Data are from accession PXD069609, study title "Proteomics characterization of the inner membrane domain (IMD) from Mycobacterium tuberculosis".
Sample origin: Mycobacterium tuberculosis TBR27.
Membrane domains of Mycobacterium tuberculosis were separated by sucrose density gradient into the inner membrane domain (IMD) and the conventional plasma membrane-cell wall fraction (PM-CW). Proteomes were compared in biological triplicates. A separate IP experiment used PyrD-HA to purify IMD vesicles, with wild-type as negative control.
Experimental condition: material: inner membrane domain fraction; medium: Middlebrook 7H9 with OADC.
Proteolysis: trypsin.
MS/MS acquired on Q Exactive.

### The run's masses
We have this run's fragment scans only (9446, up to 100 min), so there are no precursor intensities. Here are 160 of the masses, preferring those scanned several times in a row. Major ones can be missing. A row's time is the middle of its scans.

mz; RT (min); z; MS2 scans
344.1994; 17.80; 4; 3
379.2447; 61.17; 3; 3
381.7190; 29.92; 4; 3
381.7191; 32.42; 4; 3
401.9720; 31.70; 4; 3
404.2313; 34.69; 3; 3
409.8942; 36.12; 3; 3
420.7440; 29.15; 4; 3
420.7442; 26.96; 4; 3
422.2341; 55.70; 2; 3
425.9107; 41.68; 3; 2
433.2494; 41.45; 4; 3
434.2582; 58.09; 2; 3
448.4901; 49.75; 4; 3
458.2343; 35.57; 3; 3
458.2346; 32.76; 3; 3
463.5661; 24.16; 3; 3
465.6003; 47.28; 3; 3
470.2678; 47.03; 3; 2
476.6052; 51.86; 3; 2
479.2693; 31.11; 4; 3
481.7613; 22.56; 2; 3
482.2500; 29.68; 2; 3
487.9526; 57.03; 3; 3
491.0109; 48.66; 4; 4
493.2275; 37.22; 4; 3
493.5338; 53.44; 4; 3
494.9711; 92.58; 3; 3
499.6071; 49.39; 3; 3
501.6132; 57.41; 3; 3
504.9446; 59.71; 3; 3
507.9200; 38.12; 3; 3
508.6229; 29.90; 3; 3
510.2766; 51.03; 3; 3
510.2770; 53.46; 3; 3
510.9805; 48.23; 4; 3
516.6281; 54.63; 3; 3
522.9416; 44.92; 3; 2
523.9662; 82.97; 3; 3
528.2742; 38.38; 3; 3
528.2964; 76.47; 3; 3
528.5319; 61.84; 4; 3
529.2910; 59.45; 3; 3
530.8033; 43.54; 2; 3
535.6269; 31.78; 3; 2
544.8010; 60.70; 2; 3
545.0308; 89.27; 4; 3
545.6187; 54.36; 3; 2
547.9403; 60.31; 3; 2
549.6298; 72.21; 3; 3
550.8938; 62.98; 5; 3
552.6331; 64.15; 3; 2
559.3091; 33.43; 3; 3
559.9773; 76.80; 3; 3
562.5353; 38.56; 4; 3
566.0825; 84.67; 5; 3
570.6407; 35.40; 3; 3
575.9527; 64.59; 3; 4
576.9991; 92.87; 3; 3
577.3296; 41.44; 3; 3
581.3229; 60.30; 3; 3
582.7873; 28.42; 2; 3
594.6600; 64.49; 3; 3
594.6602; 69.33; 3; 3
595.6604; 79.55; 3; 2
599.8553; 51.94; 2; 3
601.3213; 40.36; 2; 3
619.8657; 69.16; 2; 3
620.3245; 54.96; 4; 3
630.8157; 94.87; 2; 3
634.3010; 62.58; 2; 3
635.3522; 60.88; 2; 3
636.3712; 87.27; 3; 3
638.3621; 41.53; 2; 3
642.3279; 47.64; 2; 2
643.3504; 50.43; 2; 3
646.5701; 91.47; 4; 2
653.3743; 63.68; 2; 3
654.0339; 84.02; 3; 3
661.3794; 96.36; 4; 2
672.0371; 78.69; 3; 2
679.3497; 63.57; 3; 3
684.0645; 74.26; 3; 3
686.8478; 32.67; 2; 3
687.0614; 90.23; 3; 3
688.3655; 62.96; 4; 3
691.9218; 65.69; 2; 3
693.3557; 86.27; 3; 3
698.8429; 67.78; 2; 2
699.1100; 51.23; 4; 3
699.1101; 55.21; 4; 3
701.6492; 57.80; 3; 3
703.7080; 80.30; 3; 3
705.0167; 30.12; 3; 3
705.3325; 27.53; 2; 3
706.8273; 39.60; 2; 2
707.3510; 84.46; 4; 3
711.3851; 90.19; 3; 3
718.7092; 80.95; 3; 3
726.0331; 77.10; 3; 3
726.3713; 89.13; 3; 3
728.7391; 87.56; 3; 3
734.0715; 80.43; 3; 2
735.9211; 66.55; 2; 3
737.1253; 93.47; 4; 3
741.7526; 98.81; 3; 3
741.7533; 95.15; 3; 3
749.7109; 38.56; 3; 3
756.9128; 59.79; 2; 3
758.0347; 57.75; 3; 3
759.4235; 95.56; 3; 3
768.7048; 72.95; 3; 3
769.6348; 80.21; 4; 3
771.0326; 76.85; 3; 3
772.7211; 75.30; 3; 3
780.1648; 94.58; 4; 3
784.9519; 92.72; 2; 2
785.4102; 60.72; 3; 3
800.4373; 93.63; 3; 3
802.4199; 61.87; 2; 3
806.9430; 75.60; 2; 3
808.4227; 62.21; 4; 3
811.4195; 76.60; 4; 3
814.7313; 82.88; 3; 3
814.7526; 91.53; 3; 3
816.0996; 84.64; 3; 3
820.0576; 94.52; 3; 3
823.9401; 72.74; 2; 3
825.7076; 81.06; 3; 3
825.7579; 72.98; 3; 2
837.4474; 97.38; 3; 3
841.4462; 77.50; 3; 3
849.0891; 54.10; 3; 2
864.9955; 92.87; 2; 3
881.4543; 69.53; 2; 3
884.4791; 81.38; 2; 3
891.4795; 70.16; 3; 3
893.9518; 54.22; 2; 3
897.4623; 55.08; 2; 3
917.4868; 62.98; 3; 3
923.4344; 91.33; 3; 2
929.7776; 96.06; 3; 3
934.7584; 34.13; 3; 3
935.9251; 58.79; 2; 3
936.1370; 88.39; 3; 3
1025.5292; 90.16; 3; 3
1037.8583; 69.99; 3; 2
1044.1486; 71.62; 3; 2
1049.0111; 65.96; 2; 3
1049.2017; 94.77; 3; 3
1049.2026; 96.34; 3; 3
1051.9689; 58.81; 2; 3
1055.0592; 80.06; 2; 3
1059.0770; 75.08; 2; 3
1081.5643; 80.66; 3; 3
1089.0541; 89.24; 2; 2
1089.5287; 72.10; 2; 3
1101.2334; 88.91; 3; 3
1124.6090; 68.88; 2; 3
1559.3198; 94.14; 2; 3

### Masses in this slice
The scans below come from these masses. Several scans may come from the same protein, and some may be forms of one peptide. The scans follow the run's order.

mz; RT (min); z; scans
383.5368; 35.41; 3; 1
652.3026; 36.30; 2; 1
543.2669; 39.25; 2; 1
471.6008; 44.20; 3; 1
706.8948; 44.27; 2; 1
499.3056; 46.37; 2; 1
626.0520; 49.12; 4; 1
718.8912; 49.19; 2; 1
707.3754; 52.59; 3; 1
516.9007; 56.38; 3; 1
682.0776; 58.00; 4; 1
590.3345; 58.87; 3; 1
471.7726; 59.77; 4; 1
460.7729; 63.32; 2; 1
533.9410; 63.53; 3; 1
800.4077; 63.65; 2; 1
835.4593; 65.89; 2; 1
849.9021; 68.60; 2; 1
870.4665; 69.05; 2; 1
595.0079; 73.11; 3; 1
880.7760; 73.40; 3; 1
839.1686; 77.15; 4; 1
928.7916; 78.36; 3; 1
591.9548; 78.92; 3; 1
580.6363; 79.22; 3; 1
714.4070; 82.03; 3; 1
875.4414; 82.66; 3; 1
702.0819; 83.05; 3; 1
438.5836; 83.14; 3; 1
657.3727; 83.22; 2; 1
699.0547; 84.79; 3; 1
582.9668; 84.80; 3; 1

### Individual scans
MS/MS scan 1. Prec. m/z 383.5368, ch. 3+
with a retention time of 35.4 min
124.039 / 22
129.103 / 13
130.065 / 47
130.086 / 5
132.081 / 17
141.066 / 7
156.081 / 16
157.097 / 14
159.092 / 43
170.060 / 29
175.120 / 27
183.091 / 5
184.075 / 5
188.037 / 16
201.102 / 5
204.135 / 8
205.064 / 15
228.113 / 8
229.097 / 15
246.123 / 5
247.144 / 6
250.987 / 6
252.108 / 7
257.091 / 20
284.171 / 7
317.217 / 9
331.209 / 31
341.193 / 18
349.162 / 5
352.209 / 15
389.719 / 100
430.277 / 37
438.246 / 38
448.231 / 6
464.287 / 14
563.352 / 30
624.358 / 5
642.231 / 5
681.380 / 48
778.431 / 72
Best candidate: WSPPGGHVGVR
How sure: firm
From: Signal transduction histidine-protein kinase/phosphatase MprB (mprB, P9WGL1)
Marked peaks:
175.120  y1
331.209  y3
430.277  y4
284.171  y5++
624.358  y6
681.380  y7
341.193  y7++
778.431  y8
389.719  y8++
438.246  y9++
246.123  a2
129.103  internal VG-CO
157.097  internal VG
252.108  internal GGH
349.162  internal PGGH
448.231  internal PGGHV
159.092  imm W

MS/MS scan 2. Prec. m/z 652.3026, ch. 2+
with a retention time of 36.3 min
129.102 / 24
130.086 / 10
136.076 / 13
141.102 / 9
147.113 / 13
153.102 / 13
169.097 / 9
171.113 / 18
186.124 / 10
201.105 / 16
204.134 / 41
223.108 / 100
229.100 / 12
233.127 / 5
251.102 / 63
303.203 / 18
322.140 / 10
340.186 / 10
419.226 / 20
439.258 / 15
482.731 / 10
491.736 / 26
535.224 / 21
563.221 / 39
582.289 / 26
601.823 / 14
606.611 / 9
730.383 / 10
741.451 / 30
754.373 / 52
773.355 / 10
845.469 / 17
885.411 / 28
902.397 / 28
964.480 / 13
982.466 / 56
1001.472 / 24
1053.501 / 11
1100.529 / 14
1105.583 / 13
Best candidate: SYAPMTAYGQSK
How sure: firm
From: Short chain dehydrogenase (acr1_4, A0A655JQ90)
Marked peaks:
147.113  y1
419.226  y4
582.289  y5
754.373  y7
982.466  y9
491.736  y9++
1053.501  y10
251.102  b2
322.140  b3
129.102  y1-H2O
130.086  y1-NH3
482.731  y9-H2O++
223.108  a2
141.102  internal AP-CO
169.097  internal AP
201.105  internal PM-CO
229.100  internal PM
136.076  imm Y

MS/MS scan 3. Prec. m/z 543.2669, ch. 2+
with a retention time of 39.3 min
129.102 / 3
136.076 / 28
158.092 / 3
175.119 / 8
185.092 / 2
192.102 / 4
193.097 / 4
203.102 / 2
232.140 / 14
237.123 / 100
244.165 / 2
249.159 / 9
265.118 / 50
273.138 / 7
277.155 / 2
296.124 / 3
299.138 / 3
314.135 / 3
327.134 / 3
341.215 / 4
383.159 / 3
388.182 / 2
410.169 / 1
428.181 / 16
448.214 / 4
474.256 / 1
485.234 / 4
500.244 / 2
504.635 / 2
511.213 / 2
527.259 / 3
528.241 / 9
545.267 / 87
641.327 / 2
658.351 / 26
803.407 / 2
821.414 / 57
Best candidate: TYYLPSEGR
How sure: firm
From: Large ribosomal subunit protein bL28B (rpmB2, P9WHA9)
Marked peaks:
175.119  y1
232.140  y2
448.214  y4
545.267  y5
273.138  y5++
658.351  y6
821.414  y7
265.118  b2
428.181  b3
158.092  y1-NH3
527.259  y5-H2O
528.241  y5-NH3
641.327  y6-NH3
803.407  y7-H2O
410.169  b3-H2O
237.123  a2
185.092  internal PS
249.159  internal YL-CO
277.155  internal YL
296.124  internal PSE-H2O
299.138  internal YY-CO
314.135  internal PSE
327.134  internal YY
136.076  imm Y

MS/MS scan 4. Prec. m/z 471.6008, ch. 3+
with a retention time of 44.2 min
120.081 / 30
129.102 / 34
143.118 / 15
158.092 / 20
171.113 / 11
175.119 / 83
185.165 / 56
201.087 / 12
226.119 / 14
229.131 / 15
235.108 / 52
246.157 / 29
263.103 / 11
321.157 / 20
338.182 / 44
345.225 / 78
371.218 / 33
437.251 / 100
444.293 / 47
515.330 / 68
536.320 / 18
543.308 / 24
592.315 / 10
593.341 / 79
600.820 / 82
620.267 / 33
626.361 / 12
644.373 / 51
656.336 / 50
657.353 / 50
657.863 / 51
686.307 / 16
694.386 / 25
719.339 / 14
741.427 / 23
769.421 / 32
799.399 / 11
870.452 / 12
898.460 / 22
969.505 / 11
Best candidate: VIDRDGIEAVVAR
How sure: firm
From: Large ribosomal subunit protein bL28B (rpmB2, P9WHA9)
Marked peaks:
175.119  y1
246.157  y2
345.225  y3
444.293  y4
515.330  y5
644.373  y6
543.308  y10++
600.820  y11++
656.336  b6
769.421  b7
898.460  b8
969.505  b9
158.092  y1-NH3
229.131  y2-NH3
626.361  y6-H2O
185.165  a2
741.427  a7
143.118  internal GI-CO
171.113  internal GI
201.087  internal EA

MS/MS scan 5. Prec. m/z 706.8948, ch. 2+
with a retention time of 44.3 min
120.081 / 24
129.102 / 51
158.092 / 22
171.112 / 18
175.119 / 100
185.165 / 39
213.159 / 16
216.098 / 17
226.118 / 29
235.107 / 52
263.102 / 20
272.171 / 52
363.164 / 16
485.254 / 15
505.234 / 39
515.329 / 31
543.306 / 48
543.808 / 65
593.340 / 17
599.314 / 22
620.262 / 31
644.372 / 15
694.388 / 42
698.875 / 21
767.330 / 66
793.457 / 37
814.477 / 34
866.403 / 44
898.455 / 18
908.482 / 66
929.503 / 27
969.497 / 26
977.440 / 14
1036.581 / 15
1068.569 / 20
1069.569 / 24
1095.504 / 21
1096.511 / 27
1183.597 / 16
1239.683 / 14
The same neutral mass as scan 4, in a different charge state and at about the same time. The peaks in common include that scan's b8, b9, y1, y5, y6 and y10++.
Best candidate: VIDRDGIEAVVAR
How sure: firm
From: Large ribosomal subunit protein bL28B (rpmB2, P9WHA9)
Marked peaks:
175.119  y1
515.329  y5
644.372  y6
814.477  y8
929.503  y9
543.306  y10++
213.159  b2
599.314  b5
898.455  b8
969.497  b9
485.254  b9++
1068.569  b10
158.092  y1-NH3
1183.597  y11-NH3
185.165  a2
543.808  y10++ 13C
1069.569  b10 13C

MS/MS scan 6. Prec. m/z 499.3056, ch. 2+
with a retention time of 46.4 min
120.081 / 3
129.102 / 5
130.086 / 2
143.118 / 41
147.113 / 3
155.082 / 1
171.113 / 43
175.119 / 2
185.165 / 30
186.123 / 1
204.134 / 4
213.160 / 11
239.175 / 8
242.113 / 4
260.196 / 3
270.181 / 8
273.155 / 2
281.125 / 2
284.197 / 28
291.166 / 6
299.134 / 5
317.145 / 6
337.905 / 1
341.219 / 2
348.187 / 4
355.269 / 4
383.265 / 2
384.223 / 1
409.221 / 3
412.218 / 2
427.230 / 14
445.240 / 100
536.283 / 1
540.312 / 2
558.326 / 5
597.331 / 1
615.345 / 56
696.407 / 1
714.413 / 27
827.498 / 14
Best candidate: AVLVGLPGSGK
How sure: firm
From: Shikimate kinase (aroK, P9WPY3)
Marked peaks:
147.113  y1
204.134  y2
291.166  y3
348.187  y4
445.240  y5
558.326  y6
615.345  y7
714.413  y8
827.498  y9
171.113  b2
284.197  b3
383.265  b4
129.102  y1-H2O
130.086  y1-NH3
186.123  y2-H2O
273.155  y3-H2O
427.230  y5-H2O
540.312  y6-H2O
597.331  y7-H2O
696.407  y8-H2O
143.118  a2
355.269  a4
155.082  internal PG
185.165  internal VL-CO
213.160  internal VL
242.113  internal PGS
270.181  internal LVG
299.134  internal PGSG

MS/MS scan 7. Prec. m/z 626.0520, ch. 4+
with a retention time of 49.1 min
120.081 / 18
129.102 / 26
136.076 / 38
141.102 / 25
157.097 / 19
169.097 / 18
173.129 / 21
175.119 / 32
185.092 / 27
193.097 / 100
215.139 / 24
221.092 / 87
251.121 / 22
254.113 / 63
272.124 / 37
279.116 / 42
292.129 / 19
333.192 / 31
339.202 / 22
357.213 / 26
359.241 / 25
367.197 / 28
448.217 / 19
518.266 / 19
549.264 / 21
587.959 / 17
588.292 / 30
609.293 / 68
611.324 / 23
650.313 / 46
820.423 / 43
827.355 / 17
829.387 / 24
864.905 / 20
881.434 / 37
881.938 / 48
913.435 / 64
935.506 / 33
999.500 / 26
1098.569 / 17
Best candidate: GYAPSSIPADGSYHVGALM[Oxidation]HDALR
How sure: good
From: Alpha/beta hydrolase (DSJ38_15295, A0AB73YSD3)
Marked peaks:
175.119  y1
359.241  y3
611.324  y5
999.500  y9
1098.569  y10
829.387  y15++
864.905  y16++
913.435  y17++
609.293  y17+++
221.092  b2
292.129  b3
935.506  y9-CH4SO
881.434  y17-CH4SO++
193.097  a2
129.102  internal VG-CO
141.102  internal AP-CO
157.097  internal VG
169.097  internal AP
185.092  internal PS
254.113  internal PSS-H2O
272.124  internal PSS
136.076  imm Y
881.938  y17-CH4SO++ 13C

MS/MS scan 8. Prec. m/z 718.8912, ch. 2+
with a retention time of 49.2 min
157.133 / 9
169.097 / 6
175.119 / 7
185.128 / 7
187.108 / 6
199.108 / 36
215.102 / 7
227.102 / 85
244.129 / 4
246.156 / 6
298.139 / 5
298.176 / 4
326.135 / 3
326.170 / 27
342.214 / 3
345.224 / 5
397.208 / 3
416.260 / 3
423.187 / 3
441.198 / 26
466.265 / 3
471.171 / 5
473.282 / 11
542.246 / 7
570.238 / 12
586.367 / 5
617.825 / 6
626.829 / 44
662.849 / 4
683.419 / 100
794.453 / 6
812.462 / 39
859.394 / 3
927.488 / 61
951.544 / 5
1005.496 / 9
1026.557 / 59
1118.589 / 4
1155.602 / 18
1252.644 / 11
Best candidate: IAPEVDEPLGAVAR
How sure: firm
From: Uncharacterized protein (A4S10_01666, A0A0E9AKP9)
Marked peaks:
175.119  y1
246.156  y2
345.224  y3
416.260  y4
473.282  y5
586.367  y6
683.419  y7
342.214  y7++
812.462  y8
927.488  y9
1026.557  y10
1155.602  y11
1252.644  y12
626.829  y12++
185.128  b2
794.453  y8-H2O
617.825  y12-H2O++
157.133  a2
169.097  internal AP
187.108  internal VD-CO
199.108  internal PE-CO
215.102  internal VD
227.102  internal PE
298.139  internal APE
326.170  internal PEV
397.208  internal APEV
441.198  internal PEVD
570.238  internal PEVDE

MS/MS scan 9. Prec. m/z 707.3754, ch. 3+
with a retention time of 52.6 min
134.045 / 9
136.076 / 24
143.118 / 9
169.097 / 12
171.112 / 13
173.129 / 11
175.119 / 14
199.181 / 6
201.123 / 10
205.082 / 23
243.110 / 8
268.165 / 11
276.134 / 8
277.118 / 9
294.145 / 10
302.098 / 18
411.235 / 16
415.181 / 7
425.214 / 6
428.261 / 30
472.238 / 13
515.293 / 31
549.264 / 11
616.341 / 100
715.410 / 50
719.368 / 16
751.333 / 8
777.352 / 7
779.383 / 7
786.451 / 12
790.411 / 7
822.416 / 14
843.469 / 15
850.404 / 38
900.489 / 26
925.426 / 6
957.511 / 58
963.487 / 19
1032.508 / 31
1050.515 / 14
Best candidate: AALADHDGVLSLGGGAVTSPGVR
How sure: firm
From: Shikimate kinase (aroK, P9WPY3)
Marked peaks:
175.119  y1
428.261  y4
515.293  y5
616.341  y6
715.410  y7
786.451  y8
843.469  y9
900.489  y10
957.511  y11
751.333  b8
850.404  b9
963.487  b10
1050.515  b11
411.235  y4-NH3
1032.508  b11-H2O
822.416  a9
143.118  internal LG-CO
171.112  internal LG
173.129  internal LS-CO
201.123  internal LS
243.110  internal GGGA

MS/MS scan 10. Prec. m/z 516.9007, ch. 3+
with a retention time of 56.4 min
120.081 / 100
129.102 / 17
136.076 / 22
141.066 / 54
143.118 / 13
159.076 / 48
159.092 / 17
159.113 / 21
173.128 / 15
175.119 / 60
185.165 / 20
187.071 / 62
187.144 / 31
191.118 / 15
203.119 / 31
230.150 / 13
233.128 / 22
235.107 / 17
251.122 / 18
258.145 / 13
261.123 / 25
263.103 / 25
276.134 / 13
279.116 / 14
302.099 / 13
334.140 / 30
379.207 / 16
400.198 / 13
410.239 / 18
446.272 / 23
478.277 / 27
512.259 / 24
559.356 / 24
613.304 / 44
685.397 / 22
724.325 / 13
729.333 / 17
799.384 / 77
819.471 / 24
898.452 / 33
Best candidate: ADADFMVWTHAER
How sure: firm
From: Coproheme decarboxylase (chdC, P9WL45)
Marked peaks:
175.119  y1
512.259  y4
613.304  y5
799.384  y6
400.198  y6++
898.452  y7
187.071  b2
159.076  a2
235.107  internal DF-CO
251.122  internal FM-CO
263.103  internal DF
279.116  internal FM
302.099  internal DAD
334.140  internal ADF
120.081  imm F
159.092  imm W

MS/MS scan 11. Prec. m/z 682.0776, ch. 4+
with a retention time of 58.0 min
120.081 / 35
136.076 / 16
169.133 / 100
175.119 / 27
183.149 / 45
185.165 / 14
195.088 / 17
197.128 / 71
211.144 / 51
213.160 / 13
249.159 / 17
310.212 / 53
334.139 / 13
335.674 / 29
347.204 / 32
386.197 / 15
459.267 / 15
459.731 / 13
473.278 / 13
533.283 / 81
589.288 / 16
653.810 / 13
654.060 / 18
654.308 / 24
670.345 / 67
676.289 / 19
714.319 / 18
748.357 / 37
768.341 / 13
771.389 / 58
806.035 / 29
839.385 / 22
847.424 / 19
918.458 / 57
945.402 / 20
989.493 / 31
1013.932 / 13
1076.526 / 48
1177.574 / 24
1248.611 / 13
Best candidate: LPVLYLHGHDDGC[Carbamidomethyl]ATSAFTHWTAR
How sure: firm
From: Alpha/beta hydrolase (DSJ38_15295, A0AB73YSD3)
Marked peaks:
175.119  y1
347.204  y3
533.283  y4
670.345  y5
335.674  y5++
771.389  y6
386.197  y6++
918.458  y7
459.731  y7++
989.493  y8
1076.526  y9
1177.574  y10
589.288  y10++
1248.611  y11
945.402  y17++
1013.932  y18++
676.289  y18+++
768.341  y20+++
806.035  y21+++
653.810  y23++++
211.144  b2
310.212  b3
183.149  a2
169.133  internal PV-CO
185.165  internal VL-CO
195.088  internal HG
197.128  internal PV
213.160  internal VL
473.278  internal PVLY
120.081  imm F
136.076  imm Y
654.060  y23++++ 13C
654.308  y23++++ 13C2

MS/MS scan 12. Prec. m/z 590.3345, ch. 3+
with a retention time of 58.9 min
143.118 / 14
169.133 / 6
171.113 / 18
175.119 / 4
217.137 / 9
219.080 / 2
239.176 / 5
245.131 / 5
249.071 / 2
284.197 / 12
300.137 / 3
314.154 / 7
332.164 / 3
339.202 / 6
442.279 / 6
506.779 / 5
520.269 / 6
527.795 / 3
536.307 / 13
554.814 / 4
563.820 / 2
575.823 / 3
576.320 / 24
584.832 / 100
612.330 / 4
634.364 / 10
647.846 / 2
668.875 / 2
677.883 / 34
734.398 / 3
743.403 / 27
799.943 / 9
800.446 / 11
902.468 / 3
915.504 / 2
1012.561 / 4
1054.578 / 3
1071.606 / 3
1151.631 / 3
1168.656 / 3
Best candidate: AVIMSVPPSAAFRPLGR
How sure: firm
From: Alpha/beta hydrolase (DSJ38_15295, A0AB73YSD3)
Marked peaks:
175.119  y1
442.279  y4
1071.606  y10
536.307  y10++
1168.656  y11
584.832  y11++
634.364  y12++
677.883  y13++
743.403  y14++
799.943  y15++
171.113  b2
284.197  b3
1054.578  y10-NH3
527.795  y10-NH3++
1151.631  y11-NH3
575.823  y11-H2O++
576.320  y11-NH3++
668.875  y13-H2O++
734.398  y14-H2O++
143.118  a2
217.137  internal IM-CO
219.080  internal MS
245.131  internal IM
314.154  internal IMS-H2O
332.164  internal IMS
800.446  y15++ 13C

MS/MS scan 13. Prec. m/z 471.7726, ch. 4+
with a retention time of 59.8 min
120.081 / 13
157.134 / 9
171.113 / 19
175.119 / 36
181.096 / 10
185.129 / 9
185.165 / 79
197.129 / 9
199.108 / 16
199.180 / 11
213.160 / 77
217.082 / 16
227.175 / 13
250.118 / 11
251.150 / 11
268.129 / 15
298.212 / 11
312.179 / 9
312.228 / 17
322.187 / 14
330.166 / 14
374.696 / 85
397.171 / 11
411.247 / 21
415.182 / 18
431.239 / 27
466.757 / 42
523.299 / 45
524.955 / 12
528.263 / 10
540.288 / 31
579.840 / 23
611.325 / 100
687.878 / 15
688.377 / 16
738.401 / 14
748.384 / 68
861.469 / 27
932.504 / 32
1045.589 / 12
Best candidate: LVVPTSELLALHAEVHR
How sure: firm
From: Uncharacterized protein (A4S10_01666, A0A0E9AKP9)
Marked peaks:
175.119  y1
312.179  y2
411.247  y3
540.288  y4
611.325  y5
748.384  y6
374.696  y6++
861.469  y7
431.239  y7++
932.504  y8
466.757  y8++
1045.589  y9
523.299  y9++
579.840  y10++
687.878  y12++
738.401  y13++
524.955  y14+++
213.160  b2
312.228  b3
185.165  a2
157.134  internal LA-CO
171.113  internal PT-CO
181.096  internal PT-H2O
185.129  internal LA
197.129  internal VP
199.108  internal PT
199.180  internal LL-CO
217.082  internal SE
227.175  internal LL
251.150  internal LH
298.212  internal LLA
322.187  internal ALH
330.166  internal SEL
415.182  internal PTSE
528.263  internal PTSEL
688.377  y12++ 13C

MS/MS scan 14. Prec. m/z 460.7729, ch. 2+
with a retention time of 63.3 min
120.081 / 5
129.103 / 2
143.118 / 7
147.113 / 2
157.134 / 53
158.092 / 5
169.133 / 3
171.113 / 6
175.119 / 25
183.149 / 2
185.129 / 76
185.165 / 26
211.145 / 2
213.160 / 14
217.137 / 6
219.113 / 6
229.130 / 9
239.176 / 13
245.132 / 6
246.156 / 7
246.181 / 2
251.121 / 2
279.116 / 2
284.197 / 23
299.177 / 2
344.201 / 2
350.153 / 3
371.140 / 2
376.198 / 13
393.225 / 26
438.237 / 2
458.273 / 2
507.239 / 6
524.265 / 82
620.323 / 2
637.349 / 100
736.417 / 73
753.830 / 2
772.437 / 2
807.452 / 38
Best candidate: LAVLMFAR
How sure: firm
From: Short chain dehydrogenase (acr1_4, A0A655JQ90)
Marked peaks:
175.119  y1
246.156  y2
393.225  y3
524.265  y4
637.349  y5
736.417  y6
807.452  y7
185.129  b2
284.197  b3
158.092  y1-NH3
229.130  y2-NH3
376.198  y3-NH3
507.239  y4-NH3
620.323  y5-NH3
157.134  a2
143.118  internal AV-CO
171.113  internal AV
185.165  internal VL-CO
213.160  internal VL
217.137  internal LM-CO
219.113  internal FA
245.132  internal LM
251.121  internal MF-CO
279.116  internal MF
344.201  internal VLM
350.153  internal MFA
120.081  imm F

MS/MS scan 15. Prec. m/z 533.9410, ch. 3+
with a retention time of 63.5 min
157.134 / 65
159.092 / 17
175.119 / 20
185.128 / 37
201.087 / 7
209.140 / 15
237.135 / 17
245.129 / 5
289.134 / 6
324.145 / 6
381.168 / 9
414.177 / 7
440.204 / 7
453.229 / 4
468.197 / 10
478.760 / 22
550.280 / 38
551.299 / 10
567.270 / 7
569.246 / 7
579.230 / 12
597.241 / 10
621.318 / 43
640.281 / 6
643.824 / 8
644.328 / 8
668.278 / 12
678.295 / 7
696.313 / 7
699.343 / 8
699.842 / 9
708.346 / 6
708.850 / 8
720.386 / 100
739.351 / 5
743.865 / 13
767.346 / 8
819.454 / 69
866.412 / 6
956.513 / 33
Best candidate: LAESGWHVVAPFMR
How sure: firm
From: Alpha/beta hydrolase (DSJ38_15295, A0AB73YSD3)
Marked peaks:
175.119  y1
453.229  y3
550.280  y4
621.318  y5
720.386  y6
819.454  y7
956.513  y8
478.760  y8++
643.824  y11++
708.346  y12++
743.865  y13++
185.128  b2
289.134  y2-NH3
699.343  y12-H2O++
157.134  a2
201.087  internal AE
209.140  internal HV-CO
237.135  internal HV
245.129  internal PF
324.145  internal WH
381.168  internal GWH
468.197  internal SGWH
159.092  imm W
644.328  y11++ 13C
699.842  y12-H2O++ 13C
708.850  y12++ 13C

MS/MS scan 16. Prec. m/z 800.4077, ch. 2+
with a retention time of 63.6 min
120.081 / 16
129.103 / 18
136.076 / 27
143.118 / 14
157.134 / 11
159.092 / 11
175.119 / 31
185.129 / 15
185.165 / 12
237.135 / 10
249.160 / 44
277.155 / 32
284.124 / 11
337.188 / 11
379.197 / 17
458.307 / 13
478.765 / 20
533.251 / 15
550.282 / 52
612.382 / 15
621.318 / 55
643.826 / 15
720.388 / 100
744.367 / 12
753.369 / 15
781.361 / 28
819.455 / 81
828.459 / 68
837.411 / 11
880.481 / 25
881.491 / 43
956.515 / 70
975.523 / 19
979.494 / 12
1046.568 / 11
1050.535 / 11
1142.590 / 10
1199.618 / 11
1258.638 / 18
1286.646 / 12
Same neutral mass as scan 15, at another charge and at about the same time. Shared peaks include scan 15's y1, y4, y5, y6, y7, y8, y8++ and y11++.
Best candidate: LAESGWHVVAPFMR
How sure: firm
From: Alpha/beta hydrolase (DSJ38_15295, A0AB73YSD3)
Marked peaks:
175.119  y1
550.282  y4
621.318  y5
720.388  y6
819.455  y7
956.515  y8
478.765  y8++
1142.590  y9
1199.618  y10
1286.646  y11
643.826  y11++
185.129  b2
781.361  b7
979.494  b9
1050.535  b10
533.251  y4-NH3
157.134  a2
753.369  a7
237.135  internal HV
120.081  imm F
159.092  imm W

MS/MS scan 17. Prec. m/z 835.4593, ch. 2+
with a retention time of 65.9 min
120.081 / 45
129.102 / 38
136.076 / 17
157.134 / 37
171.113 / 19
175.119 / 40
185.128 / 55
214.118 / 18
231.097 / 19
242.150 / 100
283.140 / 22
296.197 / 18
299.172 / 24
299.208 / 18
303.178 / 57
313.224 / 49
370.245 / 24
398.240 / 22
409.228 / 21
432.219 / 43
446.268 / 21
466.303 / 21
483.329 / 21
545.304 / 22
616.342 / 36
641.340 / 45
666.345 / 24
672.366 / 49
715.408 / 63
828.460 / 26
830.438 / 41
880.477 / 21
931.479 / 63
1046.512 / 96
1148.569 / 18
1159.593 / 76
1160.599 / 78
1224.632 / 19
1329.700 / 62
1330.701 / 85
Best candidate: ALGVGLLDTDVAIEQR
How sure: firm
From: Shikimate kinase (aroK, P9WPY3)
Marked peaks:
175.119  y1
303.178  y2
432.219  y3
545.304  y4
616.342  y5
715.408  y6
830.438  y7
931.479  y8
1046.512  y9
1159.593  y10
1329.700  y12
185.128  b2
242.150  b3
398.240  b5
157.134  a2
370.245  a5
171.113  internal LG
214.118  internal GVG
1160.599  y10 13C
1330.701  y12 13C

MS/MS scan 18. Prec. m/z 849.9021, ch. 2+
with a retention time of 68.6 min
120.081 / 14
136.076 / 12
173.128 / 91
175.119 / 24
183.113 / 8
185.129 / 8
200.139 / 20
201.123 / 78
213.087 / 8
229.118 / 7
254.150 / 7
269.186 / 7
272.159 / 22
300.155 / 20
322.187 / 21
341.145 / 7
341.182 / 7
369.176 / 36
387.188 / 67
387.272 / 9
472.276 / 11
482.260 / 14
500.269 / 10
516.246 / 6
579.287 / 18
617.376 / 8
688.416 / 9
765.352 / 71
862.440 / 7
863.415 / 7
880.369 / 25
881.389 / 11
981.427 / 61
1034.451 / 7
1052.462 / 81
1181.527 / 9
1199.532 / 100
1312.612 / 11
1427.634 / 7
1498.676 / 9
Best candidate: SIADIFATDGEQEFR
How sure: firm
From: Shikimate kinase (aroK, P9WPY3)
Marked peaks:
175.119  y1
322.187  y2
579.287  y4
765.352  y6
880.369  y7
981.427  y8
1052.462  y9
1199.532  y10
1312.612  y11
1427.634  y12
1498.676  y13
201.123  b2
272.159  b3
387.188  b4
500.269  b5
1034.451  y9-H2O
1181.527  y10-H2O
183.113  b2-H2O
254.150  b3-H2O
369.176  b4-H2O
482.260  b5-H2O
173.128  a2
472.276  a5
185.129  internal IA
229.118  internal DI
300.155  internal IAD
120.081  imm F

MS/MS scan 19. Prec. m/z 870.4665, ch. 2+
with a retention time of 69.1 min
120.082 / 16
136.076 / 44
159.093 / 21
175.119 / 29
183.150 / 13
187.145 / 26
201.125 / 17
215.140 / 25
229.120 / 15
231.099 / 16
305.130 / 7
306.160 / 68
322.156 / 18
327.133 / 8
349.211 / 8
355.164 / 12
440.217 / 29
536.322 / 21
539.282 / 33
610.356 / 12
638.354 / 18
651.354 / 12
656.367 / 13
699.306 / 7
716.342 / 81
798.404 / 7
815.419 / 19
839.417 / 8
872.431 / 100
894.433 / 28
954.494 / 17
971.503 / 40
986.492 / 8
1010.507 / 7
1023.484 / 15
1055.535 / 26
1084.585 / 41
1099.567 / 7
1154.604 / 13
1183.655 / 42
Best candidate: DLAGTVVLVGVPTPDMR
How sure: good
From: S-nitrosomycothiol reductase MscR (mscR, A0A2I7W8Z9)
Marked peaks:
175.119  y1
306.160  y2
716.342  y6
872.431  y8
971.503  y9
1084.585  y10
1183.655  y11
229.120  b2
656.367  b7
440.217  b5-H2O
539.282  b6-H2O
638.354  b7-H2O
201.125  a2

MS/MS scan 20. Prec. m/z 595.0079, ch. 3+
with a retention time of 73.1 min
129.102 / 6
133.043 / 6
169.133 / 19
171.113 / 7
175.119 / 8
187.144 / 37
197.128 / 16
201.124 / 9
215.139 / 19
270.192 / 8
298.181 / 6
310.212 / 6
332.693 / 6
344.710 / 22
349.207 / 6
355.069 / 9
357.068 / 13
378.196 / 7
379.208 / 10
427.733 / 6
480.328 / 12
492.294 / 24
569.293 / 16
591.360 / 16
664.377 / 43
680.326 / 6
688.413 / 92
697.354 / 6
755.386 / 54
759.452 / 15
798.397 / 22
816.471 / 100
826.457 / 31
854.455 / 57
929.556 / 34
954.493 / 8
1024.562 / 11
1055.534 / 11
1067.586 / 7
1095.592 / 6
Best candidate: RLPLDC[Carbamidomethyl]VIGAPVLFGR
How sure: firm
From: Uncharacterized protein (A4S10_01666, A0A0E9AKP9)
Marked peaks:
175.119  y1
379.208  y3
492.294  y4
591.360  y5
688.413  y6
344.710  y6++
759.452  y7
816.471  y8
929.556  y9
270.192  b2
480.328  b4
298.181  b5++
755.386  b6
378.196  b6++
854.455  b7
427.733  b7++
1024.562  b9
1095.592  b10
826.457  a7
169.133  internal PV-CO
171.113  internal IG
197.128  internal PV
310.212  internal PVL
133.043  imm C(cam)

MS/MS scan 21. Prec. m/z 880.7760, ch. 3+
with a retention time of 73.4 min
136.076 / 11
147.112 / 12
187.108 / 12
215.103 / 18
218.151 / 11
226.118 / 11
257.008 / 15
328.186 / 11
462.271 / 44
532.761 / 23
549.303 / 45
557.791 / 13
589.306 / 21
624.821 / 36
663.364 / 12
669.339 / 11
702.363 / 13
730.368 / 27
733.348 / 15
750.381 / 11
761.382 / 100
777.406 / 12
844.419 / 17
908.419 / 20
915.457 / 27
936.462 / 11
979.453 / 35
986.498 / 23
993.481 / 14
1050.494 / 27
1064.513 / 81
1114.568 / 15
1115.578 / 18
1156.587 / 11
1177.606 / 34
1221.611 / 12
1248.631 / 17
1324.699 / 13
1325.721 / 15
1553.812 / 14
Best candidate: DVIIGHDWGAIAATGLAAM[Oxidation]PDSPFAK
How sure: firm
From: Alpha/beta hydrolase (DSJ38_15295, A0AB73YSD3)
Marked peaks:
147.112  y1
218.151  y2
462.271  y4
549.303  y5
761.382  y7
908.419  y8
979.453  y9
1050.494  y10
215.103  b2
328.186  b3
750.381  b7
936.462  b8
993.481  b9
1064.513  b10
532.761  b10++
1177.606  b11
589.306  b11++
1248.631  b12
624.821  b12++
915.457  y9-CH4SO
986.498  y10-CH4SO
1156.587  y12-CH4SO
844.419  y18-NH3++
730.368  b15-H2O++
187.108  a2

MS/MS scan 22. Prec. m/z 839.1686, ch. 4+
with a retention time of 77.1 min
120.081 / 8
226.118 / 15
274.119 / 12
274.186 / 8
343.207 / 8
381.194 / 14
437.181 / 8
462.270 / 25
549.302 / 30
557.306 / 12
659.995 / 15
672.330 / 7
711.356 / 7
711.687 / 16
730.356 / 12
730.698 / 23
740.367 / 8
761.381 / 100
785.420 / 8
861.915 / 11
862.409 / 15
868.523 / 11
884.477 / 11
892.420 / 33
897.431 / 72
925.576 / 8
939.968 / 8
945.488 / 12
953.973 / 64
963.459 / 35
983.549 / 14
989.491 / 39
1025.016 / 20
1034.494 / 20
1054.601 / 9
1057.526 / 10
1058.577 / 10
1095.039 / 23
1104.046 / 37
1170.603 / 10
Compared with scan 21, this peptide measures about 713.34 Da heavier. Recurring here: that scan's y4, y5 and y7.
Best candidate: SAAGGTERDVIIGHDWGAIAATGLAAMPDSPFAK
How sure: good
From: Alpha/beta hydrolase (DSJ38_15295, A0AB73YSD3)
Marked peaks:
462.270  y4
549.302  y5
761.381  y7
381.194  y7++
892.420  y8
963.459  y9
1034.494  y10
1057.526  b11
1170.603  b12
740.367  b15++
861.915  b17++
897.431  b18++
953.973  b19++
989.491  b20++
659.995  b20+++
1025.016  b21++
1104.046  b23++
1095.039  b23-H2O++
274.119  internal AAM
120.081  imm F
862.409  b17++ 13C

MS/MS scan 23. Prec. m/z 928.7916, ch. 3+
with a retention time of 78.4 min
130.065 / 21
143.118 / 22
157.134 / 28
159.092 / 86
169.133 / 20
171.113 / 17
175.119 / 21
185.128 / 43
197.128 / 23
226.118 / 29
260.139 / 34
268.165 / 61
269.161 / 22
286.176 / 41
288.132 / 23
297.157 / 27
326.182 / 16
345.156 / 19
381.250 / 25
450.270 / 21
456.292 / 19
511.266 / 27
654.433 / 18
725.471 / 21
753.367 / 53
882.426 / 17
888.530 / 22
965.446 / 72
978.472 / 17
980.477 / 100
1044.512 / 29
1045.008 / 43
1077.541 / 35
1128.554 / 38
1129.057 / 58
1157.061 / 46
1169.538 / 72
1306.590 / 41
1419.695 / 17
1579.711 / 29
Best candidate: ALTWGPAGAPVALC[Carbamidomethyl]LHGFPDTAYGWR
How sure: firm
From: Alpha/beta hydrolase (DSJ38_15295, A0AB73YSD3)
Marked peaks:
175.119  y1
753.367  y6
965.446  y8
1169.538  y10
1306.590  y11
1579.711  y13
882.426  y15++
980.477  y17++
1044.512  y19++
1128.554  y21++
1157.061  y22++
185.128  b2
286.176  b3
268.165  b3-H2O
511.266  b5-H2O
157.134  a2
143.118  internal VA-CO
169.133  internal PV-CO
171.113  internal VA
197.128  internal PV
226.118  internal GPA
260.139  internal TW-CO
288.132  internal TW
297.157  internal PAGA
345.156  internal TWG
381.250  internal PVAL
159.092  imm W
1045.008  y19++ 13C
1129.057  y21++ 13C
Further peaks fit a co-eluting peptide: TSVWTVEPGHIC[Carbamidomethyl]PISMTYAVVPALR (3+, m/z 928.81): y4 456.292, y6 654.433, y7 725.471, y8 888.530

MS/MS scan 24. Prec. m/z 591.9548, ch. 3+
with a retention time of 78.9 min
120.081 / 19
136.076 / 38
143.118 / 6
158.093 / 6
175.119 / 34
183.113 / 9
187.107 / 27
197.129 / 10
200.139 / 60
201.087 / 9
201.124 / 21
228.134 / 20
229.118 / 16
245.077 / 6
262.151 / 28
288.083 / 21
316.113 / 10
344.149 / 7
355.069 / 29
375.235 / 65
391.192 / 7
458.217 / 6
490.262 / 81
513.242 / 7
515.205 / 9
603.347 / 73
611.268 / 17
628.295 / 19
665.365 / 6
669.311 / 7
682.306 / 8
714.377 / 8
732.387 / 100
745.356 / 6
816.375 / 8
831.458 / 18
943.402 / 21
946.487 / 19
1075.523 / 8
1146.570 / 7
Best candidate: NIGDDIAEDVEIDLSR
How sure: firm
From: Helix-turn-helix domain-containing protein (ERS007741_01710, A0A5R1ZD94)
Marked peaks:
175.119  y1
262.151  y2
375.235  y3
490.262  y4
603.347  y5
732.387  y6
831.458  y7
946.487  y8
1075.523  y9
1146.570  y10
745.356  y13++
228.134  b2
515.205  b5
628.295  b6
943.402  b9
158.093  y1-NH3
714.377  y6-H2O
611.268  b6-NH3
682.306  b7-NH3
200.139  a2
183.113  internal LS-H2O
201.087  internal AE
201.124  internal LS
229.118  internal DI
245.077  internal ED
288.083  internal GDD
316.113  internal AED
344.149  internal DDI

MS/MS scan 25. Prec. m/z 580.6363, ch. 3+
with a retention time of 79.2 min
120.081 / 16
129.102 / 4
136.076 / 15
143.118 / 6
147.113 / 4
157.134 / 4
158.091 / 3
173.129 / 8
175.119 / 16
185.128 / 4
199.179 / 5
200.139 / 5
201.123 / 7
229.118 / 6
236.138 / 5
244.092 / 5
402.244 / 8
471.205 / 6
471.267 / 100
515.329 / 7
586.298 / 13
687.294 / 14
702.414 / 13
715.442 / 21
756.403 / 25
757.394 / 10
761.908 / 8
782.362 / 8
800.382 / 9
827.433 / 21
Best candidate: SGDQLADLIAGLDPAQR
How sure: good
From: Helicase-associated domain-containing protein (J8J21_04850, A0ABD4PVL3)
Marked peaks:
175.119  y1
471.267  y4
236.138  y4++
586.298  y5
756.403  y7
827.433  y8
687.294  b7
800.382  b8
158.091  y1-NH3
782.362  b8-H2O
157.134  internal LA-CO
185.128  internal LA
201.123  internal DL-CO
229.118  internal DL
244.092  internal DQ
757.394  y7 13C

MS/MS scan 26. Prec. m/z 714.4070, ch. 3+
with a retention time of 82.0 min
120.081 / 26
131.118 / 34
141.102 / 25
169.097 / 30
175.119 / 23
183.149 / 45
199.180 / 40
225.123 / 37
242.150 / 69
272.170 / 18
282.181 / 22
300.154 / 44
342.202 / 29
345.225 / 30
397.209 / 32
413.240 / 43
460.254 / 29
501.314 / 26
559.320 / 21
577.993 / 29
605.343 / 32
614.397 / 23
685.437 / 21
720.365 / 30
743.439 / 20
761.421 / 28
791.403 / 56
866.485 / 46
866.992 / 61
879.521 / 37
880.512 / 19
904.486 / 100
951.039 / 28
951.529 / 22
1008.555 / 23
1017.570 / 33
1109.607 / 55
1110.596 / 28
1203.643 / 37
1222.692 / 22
Best candidate: LQPAPIADLLTEGHALGLVGR
How sure: firm
From: Helicase-associated domain-containing protein (J8J21_04850, A0ABD4PVL3)
Marked peaks:
175.119  y1
501.314  y5
614.397  y6
685.437  y7
879.521  y9
1008.555  y10
1109.607  y11
1222.692  y12
761.421  y15++
866.485  y17++
242.150  b2
225.123  b2-NH3
282.181  internal API
300.154  internal IAD
342.202  internal DLL
397.209  internal PIAD
413.240  internal IADL
866.992  y17++ 13C
880.512  y9 13C
1110.596  y11 13C

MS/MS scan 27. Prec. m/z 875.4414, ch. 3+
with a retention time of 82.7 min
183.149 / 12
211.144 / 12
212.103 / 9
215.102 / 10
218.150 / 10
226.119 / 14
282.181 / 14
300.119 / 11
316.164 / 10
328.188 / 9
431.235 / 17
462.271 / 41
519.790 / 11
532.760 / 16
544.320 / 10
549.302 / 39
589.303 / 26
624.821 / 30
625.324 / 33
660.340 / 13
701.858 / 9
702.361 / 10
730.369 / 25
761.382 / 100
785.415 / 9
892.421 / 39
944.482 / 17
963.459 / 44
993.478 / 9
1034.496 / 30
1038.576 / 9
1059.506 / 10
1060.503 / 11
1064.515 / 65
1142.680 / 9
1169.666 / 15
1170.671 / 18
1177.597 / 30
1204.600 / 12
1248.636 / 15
Against scan 21, this peptide measures about 16.00 Da lighter. The peaks in common include that scan's b11, b11++, b12, b12++, y2, y4, y5 and y7. Moved by the same mass: scan 21's y8 to 892.421, y9 to 963.459, y10 to 1034.496.
Best candidate: DVIIGHDWGAIAATGLAAMPDSPFAK
How sure: firm
From: Alpha/beta hydrolase (DSJ38_15295, A0AB73YSD3)
Marked peaks:
218.150  y2
462.271  y4
549.302  y5
761.382  y7
892.421  y8
963.459  y9
1034.496  y10
1204.600  y12
215.102  b2
328.188  b3
993.478  b9
1064.515  b10
532.760  b10++
1177.597  b11
589.303  b11++
1248.636  b12
624.821  b12++
660.340  b13++
701.858  b14-H2O++
730.369  b15-H2O++
300.119  internal PDS
316.164  internal PFA
625.324  b12++ 13C
702.361  b14-H2O++ 13C

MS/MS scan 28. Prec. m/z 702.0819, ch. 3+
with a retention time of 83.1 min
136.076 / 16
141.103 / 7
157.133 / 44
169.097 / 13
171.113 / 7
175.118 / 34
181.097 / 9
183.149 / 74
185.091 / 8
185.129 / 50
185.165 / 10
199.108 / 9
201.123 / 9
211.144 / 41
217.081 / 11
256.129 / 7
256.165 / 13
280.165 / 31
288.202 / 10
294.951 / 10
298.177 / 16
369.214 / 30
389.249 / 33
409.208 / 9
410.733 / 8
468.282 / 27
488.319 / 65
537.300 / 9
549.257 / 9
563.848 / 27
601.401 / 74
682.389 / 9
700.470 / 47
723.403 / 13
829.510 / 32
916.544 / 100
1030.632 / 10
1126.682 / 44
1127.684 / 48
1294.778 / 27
Best candidate: ALAPTVAVSPAPISEVLVTLR
How sure: firm
From: Helicase-associated domain-containing protein (J8J21_04850, A0ABD4PVL3)
Marked peaks:
175.118  y1
288.202  y2
389.249  y3
488.319  y4
601.401  y5
700.470  y6
829.510  y7
916.544  y8
1126.682  y10
563.848  y10++
1294.778  y12
185.129  b2
256.165  b3
157.133  a2
141.103  internal AP-CO
169.097  internal AP
171.113  internal VA
181.097  internal PT-H2O
183.149  internal PI-CO
185.091  internal SP
199.108  internal PT
201.123  internal TV
211.144  internal PI
217.081  internal SE
256.129  internal SPA
280.165  internal PTV-H2O
298.177  internal PTV
369.214  internal APTV
468.282  internal PTVAV
1127.684  y10 13C

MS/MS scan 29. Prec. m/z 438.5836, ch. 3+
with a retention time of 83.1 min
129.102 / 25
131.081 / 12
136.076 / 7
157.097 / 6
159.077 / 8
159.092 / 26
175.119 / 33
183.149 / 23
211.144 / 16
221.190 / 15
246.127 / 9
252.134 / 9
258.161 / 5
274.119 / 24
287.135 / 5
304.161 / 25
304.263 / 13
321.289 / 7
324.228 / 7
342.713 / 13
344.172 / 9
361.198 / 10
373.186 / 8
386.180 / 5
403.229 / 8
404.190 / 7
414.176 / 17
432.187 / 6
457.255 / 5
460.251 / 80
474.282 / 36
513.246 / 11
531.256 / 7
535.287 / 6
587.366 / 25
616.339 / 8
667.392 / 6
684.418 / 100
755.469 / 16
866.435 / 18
Best candidate: SASWVVPLLWR
How sure: firm
From: Alpha/beta hydrolase (DSJ38_15295, A0AB73YSD3)
Marked peaks:
175.119  y1
361.198  y2
474.282  y3
587.366  y4
684.418  y5
342.713  y5++
159.077  b2
432.187  b4
531.256  b5
344.172  y2-NH3
457.255  y3-NH3
667.392  y5-NH3
414.176  b4-H2O
513.246  b5-H2O
131.081  a2
404.190  a4
183.149  internal PL-CO
211.144  internal PL
246.127  internal SW-CO
274.119  internal SW
324.228  internal PLL
373.186  internal SWV
159.092  imm W

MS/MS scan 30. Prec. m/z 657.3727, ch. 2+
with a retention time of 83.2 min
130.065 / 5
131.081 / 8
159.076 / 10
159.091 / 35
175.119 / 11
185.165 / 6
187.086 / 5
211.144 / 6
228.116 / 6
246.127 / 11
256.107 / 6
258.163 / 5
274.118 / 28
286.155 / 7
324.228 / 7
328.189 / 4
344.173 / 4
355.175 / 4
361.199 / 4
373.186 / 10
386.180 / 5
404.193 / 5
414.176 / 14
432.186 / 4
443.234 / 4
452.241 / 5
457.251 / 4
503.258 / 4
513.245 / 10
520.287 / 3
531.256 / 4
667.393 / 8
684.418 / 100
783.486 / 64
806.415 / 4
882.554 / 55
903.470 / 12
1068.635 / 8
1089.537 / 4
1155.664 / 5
The same neutral mass as scan 29, in a different charge state and at about the same time. Shared peaks include that scan's b2, b4, b5, y1, y2 and y5.
Best candidate: SASWVVPLLWR
How sure: firm
From: Alpha/beta hydrolase (DSJ38_15295, A0AB73YSD3)
Marked peaks:
175.119  y1
361.199  y2
684.418  y5
783.486  y6
882.554  y7
1068.635  y8
1155.664  y9
159.076  b2
432.186  b4
531.256  b5
344.173  y2-NH3
457.251  y3-NH3
667.393  y5-NH3
414.176  b4-H2O
513.245  b5-H2O
131.081  a2
404.193  a4
503.258  a5
211.144  internal PL
246.127  internal SW-CO
256.107  internal SW-H2O
258.163  internal WV-CO
274.118  internal SW
286.155  internal WV
324.228  internal PLL
355.175  internal SWV-H2O
373.186  internal SWV
159.091  imm W
Further peaks fit a co-eluting peptide: LVDIGEAVGIVAAQSIGEPGTQLTMR (4+, m/z 657.10): b3 328.189, y4 520.287, y7 806.415, y8 903.470, y10 1089.537

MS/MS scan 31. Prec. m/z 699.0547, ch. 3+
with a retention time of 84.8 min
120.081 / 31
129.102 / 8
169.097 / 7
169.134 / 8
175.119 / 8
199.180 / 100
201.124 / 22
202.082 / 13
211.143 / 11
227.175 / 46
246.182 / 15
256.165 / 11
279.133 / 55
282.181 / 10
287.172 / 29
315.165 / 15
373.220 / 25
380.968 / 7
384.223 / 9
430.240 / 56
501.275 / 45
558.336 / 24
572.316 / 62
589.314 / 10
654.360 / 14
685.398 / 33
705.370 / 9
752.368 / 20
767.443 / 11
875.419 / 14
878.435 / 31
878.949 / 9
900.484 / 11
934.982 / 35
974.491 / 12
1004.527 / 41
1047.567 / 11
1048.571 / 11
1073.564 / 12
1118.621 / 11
Best candidate: AALAGAGAALPALFSQLAAGPTR
How sure: good
From: SDR family NAD(P)-dependent oxidoreductase (J8J21_04205, A0ABD4PYQ6)
Marked peaks:
175.119  y1
373.220  y3
430.240  y4
501.275  y5
572.316  y6
685.398  y7
900.484  y9
1047.567  y10
256.165  b3
384.223  b5
654.360  b9
767.443  b10
282.181  internal ALP
120.081  imm F
1048.571  y10 13C

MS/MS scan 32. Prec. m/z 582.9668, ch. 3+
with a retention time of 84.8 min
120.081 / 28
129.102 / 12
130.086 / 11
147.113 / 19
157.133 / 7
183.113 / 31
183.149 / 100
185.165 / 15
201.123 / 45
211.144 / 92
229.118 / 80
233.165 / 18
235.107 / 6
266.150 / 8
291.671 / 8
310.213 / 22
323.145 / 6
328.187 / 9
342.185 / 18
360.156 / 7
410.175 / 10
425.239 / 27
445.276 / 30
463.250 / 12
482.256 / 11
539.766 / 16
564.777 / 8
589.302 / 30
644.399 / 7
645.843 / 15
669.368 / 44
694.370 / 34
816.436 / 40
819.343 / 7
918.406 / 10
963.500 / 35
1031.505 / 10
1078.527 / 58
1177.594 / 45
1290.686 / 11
Best candidate: LDMPLVDFFSHGGALK
How sure: firm
From: S-nitrosomycothiol reductase MscR (mscR, A0A2I7W8Z9)
Marked peaks:
147.113  y1
445.276  y5
291.671  y6++
816.436  y8
963.500  y9
482.256  y9++
539.766  y10++
1177.594  y11
589.302  y11++
1290.686  y12
645.843  y12++
694.370  y13++
463.250  y13+++
229.118  b2
360.156  b3
669.368  b6
1078.527  b9
129.102  y1-H2O
130.086  y1-NH3
201.123  a2
183.149  internal PL-CO
211.144  internal PL
235.107  internal FS
310.213  internal PLV
323.145  internal HGGA
328.187  internal LVD
342.185  internal MPL
410.175  internal DFF
425.239  internal PLVD
120.081  imm F

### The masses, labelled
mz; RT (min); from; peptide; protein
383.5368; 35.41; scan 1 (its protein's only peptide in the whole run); WSPPGGHVGVR; mprB (rests on one peptide)
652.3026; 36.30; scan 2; SYAPMTAYGQSK; Short chain dehydrogenase (A0A655JQ90)
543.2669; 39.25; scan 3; TYYLPSEGR; rpmB2
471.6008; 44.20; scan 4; VIDRDGIEAVVAR; rpmB2
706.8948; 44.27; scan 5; VIDRDGIEAVVAR; rpmB2
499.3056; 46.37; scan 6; AVLVGLPGSGK; aroK
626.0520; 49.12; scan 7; GYAPSSIPADGSYHVGALM[Oxidation]HDALR; Alpha/beta hydrolase (A0AB73YSD3)
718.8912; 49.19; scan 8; IAPEVDEPLGAVAR; Uncharacterized protein (A0A0E9AKP9)
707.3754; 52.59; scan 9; AALADHDGVLSLGGGAVTSPGVR; aroK
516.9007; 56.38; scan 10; ADADFMVWTHAER; chdC
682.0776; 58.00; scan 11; LPVLYLHGHDDGC[Carbamidomethyl]ATSAFTHWTAR; Alpha/beta hydrolase (A0AB73YSD3)
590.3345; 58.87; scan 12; AVIMSVPPSAAFRPLGR; Alpha/beta hydrolase (A0AB73YSD3)
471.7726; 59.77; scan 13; LVVPTSELLALHAEVHR; Uncharacterized protein (A0A0E9AKP9)
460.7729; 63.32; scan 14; LAVLMFAR; Short chain dehydrogenase (A0A655JQ90)
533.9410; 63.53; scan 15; LAESGWHVVAPFMR; Alpha/beta hydrolase (A0AB73YSD3)
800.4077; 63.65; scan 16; LAESGWHVVAPFMR; Alpha/beta hydrolase (A0AB73YSD3)
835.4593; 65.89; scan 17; ALGVGLLDTDVAIEQR; aroK
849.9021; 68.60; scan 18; SIADIFATDGEQEFR; aroK
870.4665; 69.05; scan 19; DLAGTVVLVGVPTPDMR; mscR
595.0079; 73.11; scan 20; RLPLDC[Carbamidomethyl]VIGAPVLFGR; Uncharacterized protein (A0A0E9AKP9)
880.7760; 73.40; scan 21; DVIIGHDWGAIAATGLAAM[Oxidation]PDSPFAK; Alpha/beta hydrolase (A0AB73YSD3)
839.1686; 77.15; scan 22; SAAGGTERDVIIGHDWGAIAATGLAAMPDSPFAK; Alpha/beta hydrolase (A0AB73YSD3)
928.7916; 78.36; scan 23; ALTWGPAGAPVALC[Carbamidomethyl]LHGFPDTAYGWR; Alpha/beta hydrolase (A0AB73YSD3)
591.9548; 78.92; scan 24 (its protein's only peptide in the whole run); NIGDDIAEDVEIDLSR; Helix-turn-helix domain-containing protein (A0A5R1ZD94) (rests on one peptide)
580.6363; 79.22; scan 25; SGDQLADLIAGLDPAQR; Helicase-associated domain-containing protein (A0ABD4PVL3)
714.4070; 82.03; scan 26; LQPAPIADLLTEGHALGLVGR; Helicase-associated domain-containing protein (A0ABD4PVL3)
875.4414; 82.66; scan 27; DVIIGHDWGAIAATGLAAMPDSPFAK; Alpha/beta hydrolase (A0AB73YSD3)
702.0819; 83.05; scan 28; ALAPTVAVSPAPISEVLVTLR; Helicase-associated domain-containing protein (A0ABD4PVL3)
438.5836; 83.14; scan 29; SASWVVPLLWR; Alpha/beta hydrolase (A0AB73YSD3)
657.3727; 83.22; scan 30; SASWVVPLLWR; Alpha/beta hydrolase (A0AB73YSD3)
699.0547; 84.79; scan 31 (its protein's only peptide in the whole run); AALAGAGAALPALFSQLAAGPTR; SDR family NAD(P)-dependent oxidoreductase (A0ABD4PYQ6) (rests on one peptide)
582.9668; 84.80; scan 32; LDMPLVDFFSHGGALK; mscR

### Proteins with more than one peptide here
- Scans 2 and 14: 2 peptides of Short chain dehydrogenase (acr1_4, A0A655JQ90). These scans cover residues 211-230 of its 359 residues.
- Scans 3, 4 and 5: 2 peptides of Large ribosomal subunit protein bL28B (rpmB2, P9WHA9). These scans cover residues 37-45 and 58-70 of its 78 residues.
- Scans 6, 9, 17 and 18: 4 peptides of Shikimate kinase (aroK, P9WPY3). These scans cover residues 5-15, 25-40, 44-58 and 67-89 of its 176 residues.
- Scans 7, 11, 12, 15, 16, 21, 22, 23, 27, 29 and 30: 8 peptides of Alpha/beta hydrolase (DSJ38_15295, A0AB73YSD3). These scans cover residues 33-58, 64-101, 104-154, 187-197 and 255-278 of its 316 residues.
- Scans 8, 13 and 20: 3 peptides of Uncharacterized protein (A4S10_01666, A0A0E9AKP9). These scans cover residues 48-77 and 85-101 of its 169 residues.
- Scans 19 and 32: 2 peptides of S-nitrosomycothiol reductase MscR (mscR, A0A2I7W8Z9). These scans cover residues 270-302 of its 361 residues.
- Scans 25, 26 and 28: 3 peptides of Helicase-associated domain-containing protein (J8J21_04850, A0ABD4PVL3). These scans cover residues 143-159, 420-440 and 599-619 of its 756 residues.